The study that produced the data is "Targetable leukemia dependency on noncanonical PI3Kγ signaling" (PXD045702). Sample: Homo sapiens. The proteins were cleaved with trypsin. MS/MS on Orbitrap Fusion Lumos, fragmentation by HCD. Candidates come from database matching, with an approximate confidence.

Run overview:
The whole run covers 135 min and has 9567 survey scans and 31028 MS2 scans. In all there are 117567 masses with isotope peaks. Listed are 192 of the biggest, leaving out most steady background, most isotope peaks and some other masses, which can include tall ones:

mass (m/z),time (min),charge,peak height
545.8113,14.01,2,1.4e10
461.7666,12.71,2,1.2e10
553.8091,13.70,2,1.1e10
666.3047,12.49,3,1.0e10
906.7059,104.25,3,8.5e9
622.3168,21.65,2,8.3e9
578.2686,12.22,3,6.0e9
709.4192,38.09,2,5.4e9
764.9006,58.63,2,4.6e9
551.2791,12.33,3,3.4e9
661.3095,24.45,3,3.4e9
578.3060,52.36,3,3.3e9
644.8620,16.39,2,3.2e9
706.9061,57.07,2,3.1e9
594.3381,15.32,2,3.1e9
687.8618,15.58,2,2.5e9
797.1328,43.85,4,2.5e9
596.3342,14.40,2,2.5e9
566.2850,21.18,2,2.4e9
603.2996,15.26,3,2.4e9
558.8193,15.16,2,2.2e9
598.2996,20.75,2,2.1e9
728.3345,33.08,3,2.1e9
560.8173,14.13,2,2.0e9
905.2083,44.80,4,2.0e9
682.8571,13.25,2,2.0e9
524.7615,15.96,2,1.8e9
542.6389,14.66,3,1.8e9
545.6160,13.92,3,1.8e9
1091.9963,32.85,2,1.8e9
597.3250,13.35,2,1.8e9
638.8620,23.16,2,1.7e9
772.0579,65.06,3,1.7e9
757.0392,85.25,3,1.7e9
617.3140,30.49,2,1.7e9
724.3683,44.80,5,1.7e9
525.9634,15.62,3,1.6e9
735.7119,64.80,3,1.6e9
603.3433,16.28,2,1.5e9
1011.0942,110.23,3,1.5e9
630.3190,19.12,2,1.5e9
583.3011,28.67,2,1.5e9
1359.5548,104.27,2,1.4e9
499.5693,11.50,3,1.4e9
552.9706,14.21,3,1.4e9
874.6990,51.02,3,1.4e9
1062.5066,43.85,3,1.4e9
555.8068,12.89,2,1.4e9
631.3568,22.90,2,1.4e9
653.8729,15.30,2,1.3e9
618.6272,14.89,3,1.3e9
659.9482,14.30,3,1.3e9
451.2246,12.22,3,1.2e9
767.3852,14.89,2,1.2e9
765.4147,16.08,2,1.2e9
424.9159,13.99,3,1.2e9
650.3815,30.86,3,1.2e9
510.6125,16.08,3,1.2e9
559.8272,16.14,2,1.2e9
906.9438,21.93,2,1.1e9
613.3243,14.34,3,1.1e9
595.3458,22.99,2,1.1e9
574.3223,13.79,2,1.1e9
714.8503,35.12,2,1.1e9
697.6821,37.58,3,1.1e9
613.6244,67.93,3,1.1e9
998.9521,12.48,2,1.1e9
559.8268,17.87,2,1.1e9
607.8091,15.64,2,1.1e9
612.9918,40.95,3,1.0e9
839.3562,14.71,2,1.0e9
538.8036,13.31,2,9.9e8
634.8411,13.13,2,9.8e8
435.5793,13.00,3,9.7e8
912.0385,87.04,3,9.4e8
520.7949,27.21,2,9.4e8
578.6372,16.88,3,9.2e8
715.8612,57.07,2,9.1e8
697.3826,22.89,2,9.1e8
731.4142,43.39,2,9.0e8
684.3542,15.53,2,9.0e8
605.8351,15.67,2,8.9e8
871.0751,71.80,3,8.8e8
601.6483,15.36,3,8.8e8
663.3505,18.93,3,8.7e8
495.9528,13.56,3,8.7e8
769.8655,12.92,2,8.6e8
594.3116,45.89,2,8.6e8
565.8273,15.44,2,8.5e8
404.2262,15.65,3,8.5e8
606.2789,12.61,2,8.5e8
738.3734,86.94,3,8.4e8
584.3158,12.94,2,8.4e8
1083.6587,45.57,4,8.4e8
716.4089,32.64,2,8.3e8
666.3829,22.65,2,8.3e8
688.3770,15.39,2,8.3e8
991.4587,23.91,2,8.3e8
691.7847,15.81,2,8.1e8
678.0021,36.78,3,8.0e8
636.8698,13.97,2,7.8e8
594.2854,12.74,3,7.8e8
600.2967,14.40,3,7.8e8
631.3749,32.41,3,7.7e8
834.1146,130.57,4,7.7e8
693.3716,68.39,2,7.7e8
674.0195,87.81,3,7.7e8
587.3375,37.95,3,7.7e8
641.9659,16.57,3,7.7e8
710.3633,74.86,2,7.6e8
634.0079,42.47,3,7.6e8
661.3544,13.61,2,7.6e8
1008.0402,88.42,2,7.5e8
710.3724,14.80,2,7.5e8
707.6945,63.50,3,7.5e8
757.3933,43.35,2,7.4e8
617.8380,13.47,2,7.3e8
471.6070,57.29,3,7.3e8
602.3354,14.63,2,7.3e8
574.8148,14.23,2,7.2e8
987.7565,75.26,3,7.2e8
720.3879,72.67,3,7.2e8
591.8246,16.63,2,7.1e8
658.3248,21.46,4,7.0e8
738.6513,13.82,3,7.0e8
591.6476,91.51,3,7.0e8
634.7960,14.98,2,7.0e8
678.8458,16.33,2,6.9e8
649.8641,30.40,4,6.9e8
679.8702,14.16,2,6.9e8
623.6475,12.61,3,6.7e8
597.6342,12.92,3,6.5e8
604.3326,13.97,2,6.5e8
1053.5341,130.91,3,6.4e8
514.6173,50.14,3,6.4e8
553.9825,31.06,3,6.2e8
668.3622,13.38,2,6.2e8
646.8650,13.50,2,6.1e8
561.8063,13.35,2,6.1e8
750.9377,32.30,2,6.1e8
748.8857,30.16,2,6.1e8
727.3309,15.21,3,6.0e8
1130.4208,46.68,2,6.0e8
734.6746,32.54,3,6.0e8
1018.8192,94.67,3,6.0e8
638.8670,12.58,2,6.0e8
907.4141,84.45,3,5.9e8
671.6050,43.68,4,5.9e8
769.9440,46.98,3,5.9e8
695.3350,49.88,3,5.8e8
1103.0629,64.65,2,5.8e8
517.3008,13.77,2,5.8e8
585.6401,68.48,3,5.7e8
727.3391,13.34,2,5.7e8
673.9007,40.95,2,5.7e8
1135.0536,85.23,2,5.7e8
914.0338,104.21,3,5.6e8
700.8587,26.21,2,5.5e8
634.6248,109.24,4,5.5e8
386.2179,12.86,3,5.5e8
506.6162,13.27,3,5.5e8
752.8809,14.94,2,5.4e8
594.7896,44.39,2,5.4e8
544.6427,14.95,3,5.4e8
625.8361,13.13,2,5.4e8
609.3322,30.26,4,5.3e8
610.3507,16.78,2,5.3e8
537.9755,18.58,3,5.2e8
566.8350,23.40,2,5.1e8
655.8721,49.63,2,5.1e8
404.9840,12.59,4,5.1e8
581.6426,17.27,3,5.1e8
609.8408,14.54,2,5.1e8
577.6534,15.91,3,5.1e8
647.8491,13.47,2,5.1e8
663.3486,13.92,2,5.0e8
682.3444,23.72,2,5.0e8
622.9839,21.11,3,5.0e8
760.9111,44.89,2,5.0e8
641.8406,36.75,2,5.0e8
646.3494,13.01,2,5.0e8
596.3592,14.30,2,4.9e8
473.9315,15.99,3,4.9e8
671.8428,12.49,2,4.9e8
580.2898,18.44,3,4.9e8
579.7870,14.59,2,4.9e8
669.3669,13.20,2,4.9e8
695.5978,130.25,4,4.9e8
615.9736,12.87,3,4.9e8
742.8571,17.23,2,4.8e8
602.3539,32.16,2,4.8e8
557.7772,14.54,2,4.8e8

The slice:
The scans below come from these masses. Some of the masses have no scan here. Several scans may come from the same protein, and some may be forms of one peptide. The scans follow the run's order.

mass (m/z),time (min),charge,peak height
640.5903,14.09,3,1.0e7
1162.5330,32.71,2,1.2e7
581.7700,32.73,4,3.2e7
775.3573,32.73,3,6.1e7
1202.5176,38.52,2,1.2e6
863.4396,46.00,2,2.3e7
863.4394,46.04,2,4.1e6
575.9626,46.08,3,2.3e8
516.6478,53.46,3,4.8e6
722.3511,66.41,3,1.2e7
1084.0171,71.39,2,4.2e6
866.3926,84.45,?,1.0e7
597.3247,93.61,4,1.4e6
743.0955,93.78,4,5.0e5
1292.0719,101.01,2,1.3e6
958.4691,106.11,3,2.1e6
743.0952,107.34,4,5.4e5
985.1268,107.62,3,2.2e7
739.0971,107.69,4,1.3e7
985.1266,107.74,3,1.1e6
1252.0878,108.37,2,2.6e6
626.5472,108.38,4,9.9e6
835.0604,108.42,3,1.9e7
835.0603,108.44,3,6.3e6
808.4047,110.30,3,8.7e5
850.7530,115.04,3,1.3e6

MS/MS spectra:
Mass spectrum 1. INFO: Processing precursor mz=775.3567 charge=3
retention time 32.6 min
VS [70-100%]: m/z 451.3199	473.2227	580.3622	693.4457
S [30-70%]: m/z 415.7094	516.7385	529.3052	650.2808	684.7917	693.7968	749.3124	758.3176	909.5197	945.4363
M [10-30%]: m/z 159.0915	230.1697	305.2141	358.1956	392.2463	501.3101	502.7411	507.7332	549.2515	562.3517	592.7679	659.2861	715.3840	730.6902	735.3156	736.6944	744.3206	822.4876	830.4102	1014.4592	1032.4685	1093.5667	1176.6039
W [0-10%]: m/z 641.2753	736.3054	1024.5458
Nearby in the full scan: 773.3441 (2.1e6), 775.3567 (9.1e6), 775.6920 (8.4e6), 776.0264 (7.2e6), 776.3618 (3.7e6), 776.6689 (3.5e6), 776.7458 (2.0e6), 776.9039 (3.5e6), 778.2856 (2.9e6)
Assigned peaks: 580.3622 y2 | 693.4457 y3 | 451.3199 y1 | 473.2227 b5^2+ | 529.3052 b2 | 516.7385 b6^2+ | 945.4363 b5 | 415.7094 b4^2+ | 909.5197 y5 | 1032.4685 b6 | 822.4876 y4 | 159.0915 W immonium | 507.7332 b6-H2O^2+ | 830.4102 b4 | 562.3517 y2-H2O | 715.3840 b3 | 1093.5667 y7-H3PO4 | 659.2861 b9-H3PO4^2+ | 392.2463 b1 | 1014.4592 b6-H2O | 358.1956 b3^2+ | 501.3101 a2 | 305.2141 cleaved tag | 1024.5458 y6
Likeliest peptide: (+304.21)-SHWDDSTS(+79.97)DSELEK(+304.21) (strong)
Source protein: Microtubule-associated protein 1A (MAP1A, P78559)

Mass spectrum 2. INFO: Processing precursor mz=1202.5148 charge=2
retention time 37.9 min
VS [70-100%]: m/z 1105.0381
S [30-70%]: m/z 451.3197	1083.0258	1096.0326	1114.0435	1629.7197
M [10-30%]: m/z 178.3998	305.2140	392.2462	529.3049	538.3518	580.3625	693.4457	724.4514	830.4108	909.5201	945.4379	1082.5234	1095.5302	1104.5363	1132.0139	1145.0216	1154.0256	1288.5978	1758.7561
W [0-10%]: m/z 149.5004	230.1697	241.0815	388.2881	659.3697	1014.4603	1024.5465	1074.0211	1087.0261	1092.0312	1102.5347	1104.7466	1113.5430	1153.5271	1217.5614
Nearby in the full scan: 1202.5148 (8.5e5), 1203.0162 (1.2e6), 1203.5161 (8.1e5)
Compared with scan 1, the neutral mass is about 79.97 Da heavier. The peaks in common include scan 1's b2, b4, b5, y1, y2, y3, y5 and y6.
Assigned peaks: 451.3197 y1 | 945.4379 b5 | 909.5201 y5 | 830.4108 b4 | 529.3049 b2 | 392.2462 b1 | 693.4457 y3 | 305.2140 cleaved tag | 580.3625 y2 | 1153.5271 precursor-H3PO4^2+ | 1014.4603 b6-H3PO4 | 1024.5465 y6
Likeliest peptide: (+304.21)-SHWDDS(+79.97)TS(+79.97)DSELEK(+304.21) (moderate) / (+304.21)-SHWDDS(+79.97)T(+79.97)SDSELEK(+304.21) (very weak) / (+304.21)-SHWDDST(+79.97)S(+79.97)DSELEK(+304.21) (very weak)
These differ only in where the modification sits.
Source protein: Microtubule-associated protein 1A (MAP1A, P78559)

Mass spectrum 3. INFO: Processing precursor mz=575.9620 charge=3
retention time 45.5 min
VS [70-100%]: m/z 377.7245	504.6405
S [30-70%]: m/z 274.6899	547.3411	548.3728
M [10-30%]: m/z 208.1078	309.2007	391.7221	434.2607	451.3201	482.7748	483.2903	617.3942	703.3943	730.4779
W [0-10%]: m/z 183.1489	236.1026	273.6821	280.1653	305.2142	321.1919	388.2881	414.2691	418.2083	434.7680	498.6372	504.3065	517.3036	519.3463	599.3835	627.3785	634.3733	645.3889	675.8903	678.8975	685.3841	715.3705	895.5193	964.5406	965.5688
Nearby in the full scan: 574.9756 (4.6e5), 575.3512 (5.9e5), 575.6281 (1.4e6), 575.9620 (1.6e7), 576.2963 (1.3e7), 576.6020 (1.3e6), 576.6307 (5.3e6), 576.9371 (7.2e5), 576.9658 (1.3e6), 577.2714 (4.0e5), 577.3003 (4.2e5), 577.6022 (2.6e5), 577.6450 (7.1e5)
Assigned peaks: 548.3728 y2 | 547.3411 b2 | 274.6899 y2^2+ | 703.3943 b4-H3PO4 | 451.3201 y1 | 434.2607 b1 | 730.4779 y4-H3PO4 | 617.3942 y3-H3PO4 | 309.2007 y3-H3PO4^2+ | 414.2691 y5-H3PO4^2+ | 715.3705 y3 | 634.3733 b3 | 519.3463 a2 | 305.2142 cleaved tag
Likeliest peptide: (+304.21)-ELSS(+79.97)PIS(+79.97)PK(+304.21) (very strong)
Source protein: Microtubule-associated protein 1A (MAP1A, P78559)

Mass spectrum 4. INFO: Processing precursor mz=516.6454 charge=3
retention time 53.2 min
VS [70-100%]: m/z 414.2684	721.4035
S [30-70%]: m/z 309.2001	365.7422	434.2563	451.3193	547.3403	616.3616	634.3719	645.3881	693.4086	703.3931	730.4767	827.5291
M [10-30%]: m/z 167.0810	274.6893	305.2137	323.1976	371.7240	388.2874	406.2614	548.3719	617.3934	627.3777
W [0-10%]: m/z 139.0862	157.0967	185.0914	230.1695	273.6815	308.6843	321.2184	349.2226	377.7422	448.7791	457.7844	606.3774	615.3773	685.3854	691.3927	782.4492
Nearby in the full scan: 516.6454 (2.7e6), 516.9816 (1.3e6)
Relative to scan 3, the neutral mass is about 177.95 Da lighter. The peaks in common include scan 3's b1, b2, b3, y1, y2 and y2^2+.
Assigned peaks: 721.4035 b4 | 414.2684 y5^2+ | 634.3719 b3 | 703.3931 b4-H2O | 434.2563 b1 | 451.3193 y1 | 730.4767 y4 | 365.7422 y4^2+ | 547.3403 b2 | 616.3616 b3-H2O | 309.2001 y3^2+ | 827.5291 y5 | 693.4086 a4 | 274.6893 y2^2+ | 617.3934 y3 | 167.0810 int S(-18.01)P | 305.2137 cleaved tag | 548.3719 y2 | 406.2614 a1 | 448.7791 y6-H2O^2+ | 157.0967 int SP-CO | 606.3774 a3 | 457.7844 y6^2+ | 139.0862 int S(-18.01)P-CO | 185.0914 int SP
Likeliest peptide: (+304.21)-ELSSPIS(-18.01)PK(+304.21) (strong)
Source protein: Microtubule-associated protein 1A (MAP1A, P78559)

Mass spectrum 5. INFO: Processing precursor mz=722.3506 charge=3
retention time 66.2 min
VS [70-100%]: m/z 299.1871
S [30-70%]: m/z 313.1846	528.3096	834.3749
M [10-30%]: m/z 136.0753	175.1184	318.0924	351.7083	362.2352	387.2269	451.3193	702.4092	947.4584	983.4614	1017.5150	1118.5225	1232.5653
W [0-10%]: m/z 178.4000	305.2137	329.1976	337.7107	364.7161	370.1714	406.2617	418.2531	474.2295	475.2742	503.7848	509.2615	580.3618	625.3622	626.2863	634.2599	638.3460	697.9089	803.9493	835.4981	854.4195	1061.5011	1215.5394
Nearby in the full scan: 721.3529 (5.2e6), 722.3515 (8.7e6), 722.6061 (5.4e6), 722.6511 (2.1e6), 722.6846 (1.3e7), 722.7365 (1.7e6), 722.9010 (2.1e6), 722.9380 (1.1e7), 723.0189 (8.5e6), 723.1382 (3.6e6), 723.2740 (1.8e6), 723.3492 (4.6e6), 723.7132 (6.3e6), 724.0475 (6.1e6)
Assigned peaks: 834.3749 y7 | 528.3096 b3-H3PO4 | 1118.5225 y10 | 1232.5653 y11 | 362.2352 b1 | 175.1184 y1 | 947.4584 y8 | 634.2599 y5 | 835.4981 b6-H3PO4 | 474.2295 y4 | 1061.5011 y9 | 625.3622 b4-H3PO4 | 1215.5394 y11-NH3 | 626.2863 b3 | 305.2137 cleaved tag | 370.1714 y3-NH3
Likeliest peptide: (+304.21)-GPS(+79.97)PPLNGNILSC(+57.02)SPDR (very strong)
Source protein: Microtubule-associated protein 1A (MAP1A, P78559)

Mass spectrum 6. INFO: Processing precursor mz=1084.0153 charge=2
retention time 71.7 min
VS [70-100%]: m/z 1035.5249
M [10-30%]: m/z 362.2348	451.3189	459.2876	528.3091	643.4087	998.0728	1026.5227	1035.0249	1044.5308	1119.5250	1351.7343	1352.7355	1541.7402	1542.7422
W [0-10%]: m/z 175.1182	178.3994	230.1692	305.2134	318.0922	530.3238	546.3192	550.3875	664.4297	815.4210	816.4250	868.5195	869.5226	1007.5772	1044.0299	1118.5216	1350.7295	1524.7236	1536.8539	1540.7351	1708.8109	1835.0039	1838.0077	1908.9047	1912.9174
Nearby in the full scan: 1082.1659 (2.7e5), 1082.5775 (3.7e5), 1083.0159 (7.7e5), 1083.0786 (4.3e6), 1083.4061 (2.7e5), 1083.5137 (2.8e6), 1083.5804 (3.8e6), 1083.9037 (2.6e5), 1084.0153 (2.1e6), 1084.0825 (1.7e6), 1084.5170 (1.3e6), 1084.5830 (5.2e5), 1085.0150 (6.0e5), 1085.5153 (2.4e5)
Assigned peaks: 1542.7422 y14 M+2 | 528.3091 b3-H3PO4 | 1541.7402 y14 M+1 | 1119.5250 y10 M+1 | 459.2876 b2 | 362.2348 b1 | 1118.5216 y10 | 305.2134 cleaved tag | 175.1182 y1 | 1540.7351 y14
Likeliest peptide: (+304.21)-GPS(+79.97)PPLN(+0.98)GNILSC(+57.02)SPDR as its M+1 isotope (moderate)
Source protein: Microtubule-associated protein 1A (MAP1A, P78559), if the peptide is right

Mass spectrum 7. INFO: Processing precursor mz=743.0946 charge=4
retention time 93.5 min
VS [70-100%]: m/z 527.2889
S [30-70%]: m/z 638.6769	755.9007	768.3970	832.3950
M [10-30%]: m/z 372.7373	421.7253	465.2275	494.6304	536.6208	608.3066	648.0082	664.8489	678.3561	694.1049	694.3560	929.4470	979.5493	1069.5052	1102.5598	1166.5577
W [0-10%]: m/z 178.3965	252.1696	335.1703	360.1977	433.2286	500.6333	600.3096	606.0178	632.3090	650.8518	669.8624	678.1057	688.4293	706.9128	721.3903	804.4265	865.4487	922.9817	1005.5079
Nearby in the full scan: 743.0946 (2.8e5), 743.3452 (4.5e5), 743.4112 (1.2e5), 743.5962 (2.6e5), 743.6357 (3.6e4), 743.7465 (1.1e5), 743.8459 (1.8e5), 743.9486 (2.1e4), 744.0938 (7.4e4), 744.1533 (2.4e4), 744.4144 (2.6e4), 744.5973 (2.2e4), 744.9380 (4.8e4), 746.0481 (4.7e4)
Assigned peaks: 832.3950 y7 | 755.9007 b10-H3PO4^2+ | 768.3970 y7-CH4SO | 421.7253 b4^2+ | 608.3066 b7^2+ | 465.2275 y8^2+ | 1166.5577 y11-H3PO4 | 664.8489 b8^2+ | 372.7373 b4-H3PO4^2+ | 929.4470 y8 | 804.4265 b11-H3PO4^2+ | 632.3090 y12-H3PO4^2+ | 433.2286 y8-CH4SO^2+ | 360.1977 y3 | 865.4487 y8-CH4SO | 721.3903 b9^2+
Likeliest peptide: (+304.21)-LTRS(+79.97)PFEIIS(+79.97)PPAS(+79.97)PPEM(+15.99)VGQR (moderate) / (+304.21)-LT(+79.97)RSPFEIIS(+79.97)PPAS(+79.97)PPEM(+15.99)VGQR (very weak)
These differ only in where the modification sits.
Source protein: Microtubule-associated protein 1A (MAP1A, P78559)

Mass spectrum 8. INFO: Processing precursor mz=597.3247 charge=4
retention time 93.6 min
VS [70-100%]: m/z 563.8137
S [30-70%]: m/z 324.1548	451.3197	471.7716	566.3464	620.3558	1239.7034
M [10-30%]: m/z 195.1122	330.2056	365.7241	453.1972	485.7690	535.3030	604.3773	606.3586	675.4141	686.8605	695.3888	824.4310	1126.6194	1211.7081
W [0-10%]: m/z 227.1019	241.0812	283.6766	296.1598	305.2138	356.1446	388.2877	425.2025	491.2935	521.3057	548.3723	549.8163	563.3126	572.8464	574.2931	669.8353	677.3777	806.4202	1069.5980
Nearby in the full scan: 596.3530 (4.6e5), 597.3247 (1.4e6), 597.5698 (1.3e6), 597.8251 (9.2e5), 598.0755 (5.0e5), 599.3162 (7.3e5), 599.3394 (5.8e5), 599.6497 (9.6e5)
Assigned peaks: 451.3197 y1 | 566.3464 y2 | 324.1548 int PPE | 1239.7034 b9 | 675.4141 b3 | 1126.6194 b8 | 453.1972 int PPEE | 695.3888 y3 | 604.3773 b2 | 824.4310 y4 | 1211.7081 a9 | 356.1446 int PEE | 305.2138 cleaved tag | 491.2935 b1 | 1069.5980 b7 | 574.2931 y7^2+ | 283.6766 y2^2+ | 677.3777 y3-H2O | 806.4202 y4-H2O
Likeliest peptide: (+304.21)-WLAES(-18.01)PVGLPPEEEDK(+304.21) (moderate) / (+304.21)-WLAE(-18.01)SPVGLPPEEEDK(+304.21) (very weak)
These differ only in where the modification sits.
Source protein: Microtubule-associated protein 1A (MAP1A, P78559)

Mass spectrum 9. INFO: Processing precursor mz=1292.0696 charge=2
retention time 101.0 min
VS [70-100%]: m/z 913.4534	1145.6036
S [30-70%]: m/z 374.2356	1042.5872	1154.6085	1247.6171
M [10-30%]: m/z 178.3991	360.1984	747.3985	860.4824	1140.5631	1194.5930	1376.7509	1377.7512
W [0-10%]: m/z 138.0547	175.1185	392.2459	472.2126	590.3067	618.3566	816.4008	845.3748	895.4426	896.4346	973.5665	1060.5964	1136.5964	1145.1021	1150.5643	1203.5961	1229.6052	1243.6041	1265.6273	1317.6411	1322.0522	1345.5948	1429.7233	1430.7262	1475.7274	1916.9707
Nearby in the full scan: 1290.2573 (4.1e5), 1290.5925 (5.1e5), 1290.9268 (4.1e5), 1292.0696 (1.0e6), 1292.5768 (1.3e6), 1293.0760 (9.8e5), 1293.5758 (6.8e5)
Assigned peaks: 913.4534 y8 | 1247.6171 y12-H3PO4 | 747.3985 b4-H3PO4 | 860.4824 b5-H3PO4 | 1140.5631 b7-H3PO4 | 360.1984 y3 | 973.5665 b6-H3PO4 | 845.3748 b4 | 1345.5948 y12 | 590.3067 y5 | 175.1185 y1 | 895.4426 y8-H2O | 1150.5643 y11-H3PO4 | 618.3566 b3-H3PO4 | 896.4346 y8-NH3 | 816.4008 y7 | 472.2126 b1
Likeliest peptide: (+304.21)-S(+79.97)PFEIIS(+79.97)PPAS(+79.97)PPEMVGQR (very strong)
Source protein: Microtubule-associated protein 1A (MAP1A, P78559)

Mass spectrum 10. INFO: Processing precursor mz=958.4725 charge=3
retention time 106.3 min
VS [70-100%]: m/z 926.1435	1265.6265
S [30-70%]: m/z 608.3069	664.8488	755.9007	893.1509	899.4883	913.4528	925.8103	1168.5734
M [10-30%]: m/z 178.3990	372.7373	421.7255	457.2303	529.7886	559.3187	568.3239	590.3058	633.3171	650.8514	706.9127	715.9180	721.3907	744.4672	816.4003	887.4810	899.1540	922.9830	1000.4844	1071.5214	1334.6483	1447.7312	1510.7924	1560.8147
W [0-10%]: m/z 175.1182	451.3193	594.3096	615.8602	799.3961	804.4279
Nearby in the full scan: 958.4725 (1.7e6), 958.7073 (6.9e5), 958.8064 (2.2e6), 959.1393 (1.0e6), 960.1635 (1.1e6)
Compared with scan 9, the neutral mass is about 290.27 Da heavier. Recurring here: scan 9's y1, y5, y7 and y8.
Assigned peaks: 1265.6265 y12 | 926.1435 precursor-H3PO4^3+ M+1 | 913.4528 y8 | 755.9007 b10-H3PO4^2+ | 1168.5734 y11 | 608.3069 b7^2+ | 925.8103 precursor-H3PO4^3+ | 664.8488 b8^2+ | 633.3171 y12^2+ | 1000.4844 y9 | 744.4672 b4-H3PO4 | 457.2303 y8^2+ | 559.3187 b7-H3PO4^2+ | 421.7255 b4^2+ | 1447.7312 y14-H3PO4 | 372.7373 b4-H3PO4^2+ | 1334.6483 y13-H3PO4 | 1071.5214 y10 | 721.3907 b9^2+ | 816.4003 y7 | 1560.8147 y15-H3PO4 | 1510.7924 b10-H3PO4 | 590.3058 y5 | 175.1182 y1 | 615.8602 b8-H3PO4^2+ | 804.4279 b11-H3PO4^2+
Likeliest peptide: (+304.21)-LTRS(+79.97)PFEIIS(+79.97)PPASPPEMVGQR (strong) / (+304.21)-LT(+79.97)RSPFEIIS(+79.97)PPASPPEMVGQR (very weak)
These differ only in where the modification sits.
Source protein: Microtubule-associated protein 1A (MAP1A, P78559)

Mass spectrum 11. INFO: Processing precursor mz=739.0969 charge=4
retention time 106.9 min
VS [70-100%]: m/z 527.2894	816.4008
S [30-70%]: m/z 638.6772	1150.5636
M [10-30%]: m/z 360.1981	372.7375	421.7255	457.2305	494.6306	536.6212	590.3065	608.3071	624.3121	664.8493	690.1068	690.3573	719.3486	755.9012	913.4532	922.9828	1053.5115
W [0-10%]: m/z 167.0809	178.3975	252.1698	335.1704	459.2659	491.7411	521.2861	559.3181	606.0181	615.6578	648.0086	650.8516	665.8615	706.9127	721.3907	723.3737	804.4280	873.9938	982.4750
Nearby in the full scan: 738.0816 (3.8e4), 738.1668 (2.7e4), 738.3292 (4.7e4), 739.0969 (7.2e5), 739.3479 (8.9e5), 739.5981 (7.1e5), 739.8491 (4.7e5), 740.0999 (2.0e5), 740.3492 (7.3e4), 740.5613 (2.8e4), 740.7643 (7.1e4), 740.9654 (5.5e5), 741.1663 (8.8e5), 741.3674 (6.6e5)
Relative to scan 10, this peptide measures about 79.96 Da heavier. The peaks in common include that scan's b4^2+, b7^2+, b8^2+, b9^2+, y5, y7, y8 and y8^2+.
Assigned peaks: 816.4008 y7 | 1150.5636 y11-H3PO4 | 755.9012 b10-H3PO4^2+ | 608.3071 b7^2+ | 664.8493 b8^2+ | 457.2305 y8^2+ | 913.4532 y8 | 421.7255 b4^2+ | 1053.5115 y10-H3PO4 | 590.3065 y5 | 372.7375 b4-H3PO4^2+ | 624.3121 y12-H3PO4^2+ | 360.1981 y3 | 719.3486 y6 | 804.4280 b11-H3PO4^2+ | 491.7411 y9-H3PO4^2+ | 459.2659 y4 | 721.3907 b9^2+ | 982.4750 y9-H3PO4 | 559.3181 b7-H3PO4^2+
Likeliest peptide: (+304.21)-LTRS(+79.97)PFEIIS(+79.97)PPAS(+79.97)PPEMVGQR (strong) / (+304.21)-LT(+79.97)RSPFEIIS(+79.97)PPAS(+79.97)PPEMVGQR (very weak)
These differ only in where the modification sits.
Source protein: Microtubule-associated protein 1A (MAP1A, P78559)

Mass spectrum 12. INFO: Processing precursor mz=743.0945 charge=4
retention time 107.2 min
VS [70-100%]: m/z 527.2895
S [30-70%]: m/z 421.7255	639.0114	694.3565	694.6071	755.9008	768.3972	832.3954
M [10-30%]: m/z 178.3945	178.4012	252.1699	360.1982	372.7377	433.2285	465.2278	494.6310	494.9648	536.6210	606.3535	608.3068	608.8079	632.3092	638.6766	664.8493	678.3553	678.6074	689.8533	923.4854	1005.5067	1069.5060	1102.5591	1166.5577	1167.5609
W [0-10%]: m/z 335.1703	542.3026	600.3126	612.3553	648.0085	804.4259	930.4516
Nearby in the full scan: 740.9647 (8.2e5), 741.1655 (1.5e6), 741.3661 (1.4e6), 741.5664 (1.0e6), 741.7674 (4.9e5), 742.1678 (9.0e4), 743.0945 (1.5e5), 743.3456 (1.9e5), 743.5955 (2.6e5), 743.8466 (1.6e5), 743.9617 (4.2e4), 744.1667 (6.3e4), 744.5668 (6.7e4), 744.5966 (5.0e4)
Compared with scan 11, this peptide measures about 15.99 Da heavier. Recurring here: that scan's b4^2+, b7^2+, b8^2+ and y3. Moved by the same mass, divided by the ion's charge: that scan's y7 to 832.3954, y8^2+ to 465.2278.
Assigned peaks: 832.3954 y7 | 755.9008 b10-H3PO4^2+ | 768.3972 y7-CH4SO | 421.7255 b4^2+ | 664.8493 b8^2+ | 608.8079 b7^2+ M+1 | 465.2278 y8^2+ | 1167.5609 y11-H3PO4 M+1 | 1166.5577 y11-H3PO4 | 608.3068 b7^2+ | 433.2285 y8-CH4SO^2+ | 372.7377 b4-H3PO4^2+ | 360.1982 y3 | 632.3092 y12-H3PO4^2+ | 804.4259 b11-H3PO4^2+ | 542.3026 y5-CH4SO
Likeliest peptide: (+304.21)-LTRS(+79.97)PFEIIS(+79.97)PPAS(+79.97)PPEM(+15.99)VGQR (moderate) / (+304.21)-LT(+79.97)RSPFEIIS(+79.97)PPAS(+79.97)PPEM(+15.99)VGQR (very weak)
These differ only in where the modification sits.
Source protein: Microtubule-associated protein 1A (MAP1A, P78559)

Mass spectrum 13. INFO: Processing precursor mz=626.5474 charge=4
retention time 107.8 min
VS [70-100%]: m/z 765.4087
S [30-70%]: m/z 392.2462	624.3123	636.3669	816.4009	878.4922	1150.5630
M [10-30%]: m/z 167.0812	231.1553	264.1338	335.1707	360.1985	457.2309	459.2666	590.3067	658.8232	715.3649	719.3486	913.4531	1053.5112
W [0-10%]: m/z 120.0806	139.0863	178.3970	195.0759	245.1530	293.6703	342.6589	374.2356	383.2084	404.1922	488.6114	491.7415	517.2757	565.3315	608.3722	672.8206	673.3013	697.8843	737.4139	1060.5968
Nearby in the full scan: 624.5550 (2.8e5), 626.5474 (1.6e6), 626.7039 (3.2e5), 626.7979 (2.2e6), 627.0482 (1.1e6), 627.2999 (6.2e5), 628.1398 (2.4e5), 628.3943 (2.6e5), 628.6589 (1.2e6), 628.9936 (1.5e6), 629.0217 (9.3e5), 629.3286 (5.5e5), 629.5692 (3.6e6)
Against scan 9, the neutral mass is about 79.96 Da lighter. Recurring here: that scan's y3, y5, y7 and y8. Moved by the same mass: that scan's b1 to 392.2462, b4 to 765.4087.
Assigned peaks: 765.4087 b4 | 392.2462 b1 | 1150.5630 y11-H3PO4 | 624.3123 y12-H3PO4^2+ | 636.3669 b3 | 816.4009 y7 | 878.4922 b5 | 913.4531 y8 | 360.1985 y3 | 590.3067 y5 | 1053.5112 y10-H3PO4 | 459.2666 y4 | 719.3486 y6 | 457.2309 y8^2+ | 491.7415 y9-H3PO4^2+ | 737.4139 a4 | 673.3013 y12^2+ | 1060.5968 b7-H3PO4 | 608.3722 a3 | 120.0806 F immonium
Likeliest peptide: (+304.21)-SPFEIIS(+79.97)PPAS(+79.97)PPEMVGQR (very strong)
Source protein: Microtubule-associated protein 1A (MAP1A, P78559)

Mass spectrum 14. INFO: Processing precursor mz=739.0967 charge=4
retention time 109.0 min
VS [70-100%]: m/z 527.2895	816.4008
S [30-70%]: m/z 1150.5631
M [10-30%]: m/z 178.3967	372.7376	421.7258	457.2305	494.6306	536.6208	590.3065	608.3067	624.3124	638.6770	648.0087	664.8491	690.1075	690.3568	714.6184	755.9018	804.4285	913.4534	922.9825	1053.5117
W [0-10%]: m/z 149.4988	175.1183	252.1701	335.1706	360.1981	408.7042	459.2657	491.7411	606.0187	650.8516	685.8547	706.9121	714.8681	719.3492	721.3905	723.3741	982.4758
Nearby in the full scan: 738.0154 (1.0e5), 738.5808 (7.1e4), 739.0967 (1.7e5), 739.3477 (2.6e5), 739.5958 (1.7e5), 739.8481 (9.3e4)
Same precursor as scan 11, but 2 min later. The peaks in common include that scan's b9^2+, y3, y4, y5, y6, y7, y8 and y8^2+.
Assigned peaks: 816.4008 y7 | 1150.5631 y11-H3PO4 | 664.8491 b8^2+ | 608.3067 b7^2+ | 457.2305 y8^2+ | 755.9018 b10-H3PO4^2+ | 421.7258 b4^2+ | 913.4534 y8 | 1053.5117 y10-H3PO4 | 372.7376 b4-H3PO4^2+ | 804.4285 b11-H3PO4^2+ | 590.3065 y5 | 624.3124 y12-H3PO4^2+ | 408.7042 y7^2+ | 491.7411 y9-H3PO4^2+ | 721.3905 b9^2+ | 459.2657 y4 | 360.1981 y3 | 982.4758 y9-H3PO4 | 719.3492 y6 | 175.1183 y1
Likeliest peptide: (+304.21)-LTRS(+79.97)PFEIIS(+79.97)PPAS(+79.97)PPEMVGQR (strong) / (+304.21)-LT(+79.97)RSPFEIIS(+79.97)PPAS(+79.97)PPEMVGQR (very weak)
These differ only in where the modification sits.
Source protein: Microtubule-associated protein 1A (MAP1A, P78559)

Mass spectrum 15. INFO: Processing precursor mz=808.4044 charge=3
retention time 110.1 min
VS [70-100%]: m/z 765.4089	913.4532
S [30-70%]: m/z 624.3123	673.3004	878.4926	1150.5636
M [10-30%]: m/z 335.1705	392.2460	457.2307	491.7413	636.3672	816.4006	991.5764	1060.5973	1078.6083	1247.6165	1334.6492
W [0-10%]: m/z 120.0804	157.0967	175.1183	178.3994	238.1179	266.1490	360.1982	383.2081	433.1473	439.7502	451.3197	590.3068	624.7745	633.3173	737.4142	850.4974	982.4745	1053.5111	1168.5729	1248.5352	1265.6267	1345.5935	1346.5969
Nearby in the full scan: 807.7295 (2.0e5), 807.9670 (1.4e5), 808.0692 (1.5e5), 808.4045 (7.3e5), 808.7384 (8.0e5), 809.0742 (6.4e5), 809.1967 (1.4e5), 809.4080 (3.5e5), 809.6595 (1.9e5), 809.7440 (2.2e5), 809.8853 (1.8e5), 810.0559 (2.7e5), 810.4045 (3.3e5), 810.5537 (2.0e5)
Against scan 13, the neutral mass is about 79.97 Da lighter. The peaks in common include scan 13's b4, b5, y3, y5, y7, y8, y8^2+ and y12^2+.
Assigned peaks: 765.4089 b4 | 913.4532 y8 | 878.4926 b5 | 673.3004 y12^2+ | 624.3123 y12-H3PO4^2+ | 1150.5636 y11-H3PO4 | 1247.6165 y12-H3PO4 | 392.2460 b1 | 1078.6083 b7 | 991.5764 b6 | 636.3672 b3 | 1334.6492 y13-H3PO4 | 1060.5973 b7-H2O | 816.4006 y7 | 491.7413 y9-H3PO4^2+ | 457.2307 y8^2+ | 1053.5111 y10-H3PO4 | 360.1982 y3 | 157.0967 int VG | 590.3068 y5 | 982.4745 y9-H3PO4 | 433.1473 int PPAS(+79.97) | 850.4974 a5 | 1346.5969 y12 M+1 | 737.4142 a4 | 1345.5935 y12 | 266.1490 int PPA | 1248.5352 y11 | 624.7745 y11^2+ | 175.1183 y1 | 120.0804 F immonium
Likeliest peptide: (+304.21)-SPFEIISPPAS(+79.97)PPEMVGQR (very strong)
Source protein: Microtubule-associated protein 1A (MAP1A, P78559)

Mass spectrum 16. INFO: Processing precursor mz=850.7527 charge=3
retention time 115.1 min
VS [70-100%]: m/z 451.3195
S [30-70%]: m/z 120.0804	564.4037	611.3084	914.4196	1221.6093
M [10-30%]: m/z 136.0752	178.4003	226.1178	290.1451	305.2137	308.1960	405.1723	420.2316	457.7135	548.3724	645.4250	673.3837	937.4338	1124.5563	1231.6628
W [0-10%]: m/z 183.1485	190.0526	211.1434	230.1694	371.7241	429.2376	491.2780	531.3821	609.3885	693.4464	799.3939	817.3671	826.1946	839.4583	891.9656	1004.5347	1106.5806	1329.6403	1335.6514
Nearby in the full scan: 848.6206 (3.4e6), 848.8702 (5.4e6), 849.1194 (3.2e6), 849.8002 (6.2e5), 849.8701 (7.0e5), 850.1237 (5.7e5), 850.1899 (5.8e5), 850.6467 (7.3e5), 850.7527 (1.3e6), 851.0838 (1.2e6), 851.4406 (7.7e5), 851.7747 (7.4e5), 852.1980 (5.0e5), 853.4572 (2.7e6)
Assigned peaks: 914.4196 y8 | 1221.6093 y11 | 611.3084 y11^2+ | 120.0804 F immonium | 457.7135 y8^2+ | 1124.5563 y10 | 673.3837 b4-H3PO4 | 1231.6628 b9-H3PO4 | 937.4338 b6-H2O | 405.1723 y3 | 305.2137 cleaved tag | 290.1451 y2 | 308.1960 int PPL | 1329.6403 b9 | 1004.5347 b7-H3PO4 | 1335.6514 y12 | 183.1485 int PL-CO | 817.3671 y7 | 491.2780 b2 | 211.1434 int PL
Likeliest peptide: (+304.21)-GELS(+79.97)PSFLNPPLPPSIDDRD (very strong)
Source protein: Microtubule-associated protein 1A (MAP1A, P78559)

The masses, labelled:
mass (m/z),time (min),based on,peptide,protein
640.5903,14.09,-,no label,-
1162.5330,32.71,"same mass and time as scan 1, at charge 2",(+304.21)-SHWDDSTS(+79.97)DSELEK(+304.21),MAP1A
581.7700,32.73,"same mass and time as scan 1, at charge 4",(+304.21)-SHWDDSTS(+79.97)DSELEK(+304.21),MAP1A
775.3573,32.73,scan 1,(+304.21)-SHWDDSTS(+79.97)DSELEK(+304.21),MAP1A
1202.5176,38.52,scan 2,(+304.21)-SHWDDS(+79.97)TS(+79.97)DSELEK(+304.21) (site uncertain),MAP1A
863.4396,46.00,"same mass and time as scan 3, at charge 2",(+304.21)-ELSS(+79.97)PIS(+79.97)PK(+304.21),MAP1A
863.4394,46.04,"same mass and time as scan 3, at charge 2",(+304.21)-ELSS(+79.97)PIS(+79.97)PK(+304.21),MAP1A
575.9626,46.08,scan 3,(+304.21)-ELSS(+79.97)PIS(+79.97)PK(+304.21),MAP1A
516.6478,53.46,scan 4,(+304.21)-ELSSPIS(-18.01)PK(+304.21),MAP1A
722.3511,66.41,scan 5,(+304.21)-GPS(+79.97)PPLNGNILSC(+57.02)SPDR,MAP1A
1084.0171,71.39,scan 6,(+304.21)-GPS(+79.97)PPLN(+0.98)GNILSC(+57.02)SPDR as its M+1 isotope (uncertain),"MAP1A, if the peptide is right"
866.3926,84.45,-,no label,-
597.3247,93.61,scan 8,(+304.21)-WLAES(-18.01)PVGLPPEEEDK(+304.21) (site uncertain),MAP1A
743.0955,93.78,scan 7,(+304.21)-LTRS(+79.97)PFEIIS(+79.97)PPAS(+79.97)PPEM(+15.99)VGQR (site uncertain),MAP1A
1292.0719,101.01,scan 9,(+304.21)-S(+79.97)PFEIIS(+79.97)PPAS(+79.97)PPEMVGQR,MAP1A
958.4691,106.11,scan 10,(+304.21)-LTRS(+79.97)PFEIIS(+79.97)PPASPPEMVGQR (site uncertain),MAP1A
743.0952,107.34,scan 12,(+304.21)-LTRS(+79.97)PFEIIS(+79.97)PPAS(+79.97)PPEM(+15.99)VGQR (site uncertain),MAP1A
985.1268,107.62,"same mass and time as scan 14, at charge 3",(+304.21)-LTRS(+79.97)PFEIIS(+79.97)PPAS(+79.97)PPEMVGQR (site uncertain),MAP1A
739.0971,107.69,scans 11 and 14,(+304.21)-LTRS(+79.97)PFEIIS(+79.97)PPAS(+79.97)PPEMVGQR (site uncertain),MAP1A
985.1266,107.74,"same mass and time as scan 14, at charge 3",(+304.21)-LTRS(+79.97)PFEIIS(+79.97)PPAS(+79.97)PPEMVGQR (site uncertain),MAP1A
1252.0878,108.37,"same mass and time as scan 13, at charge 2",(+304.21)-SPFEIIS(+79.97)PPAS(+79.97)PPEMVGQR,MAP1A
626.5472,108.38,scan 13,(+304.21)-SPFEIIS(+79.97)PPAS(+79.97)PPEMVGQR,MAP1A
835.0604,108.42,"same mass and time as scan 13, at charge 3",(+304.21)-SPFEIIS(+79.97)PPAS(+79.97)PPEMVGQR,MAP1A
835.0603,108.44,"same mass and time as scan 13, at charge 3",(+304.21)-SPFEIIS(+79.97)PPAS(+79.97)PPEMVGQR,MAP1A
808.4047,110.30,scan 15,(+304.21)-SPFEIISPPAS(+79.97)PPEMVGQR,MAP1A
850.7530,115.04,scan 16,(+304.21)-GELS(+79.97)PSFLNPPLPPSIDDRD,MAP1A

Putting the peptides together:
- Scans 1, 2, 3, 4, 5, 7, 8, 9, 10, 11, 12, 13, 14, 15 and 16: 7 peptides of Microtubule-associated protein 1A (MAP1A, P78559). These scans cover residues 1772-1809, 2016-2024, 2072-2088, 2099-2112 and 2446-2465 of its 2803 residues. Scan 6 may belong here too.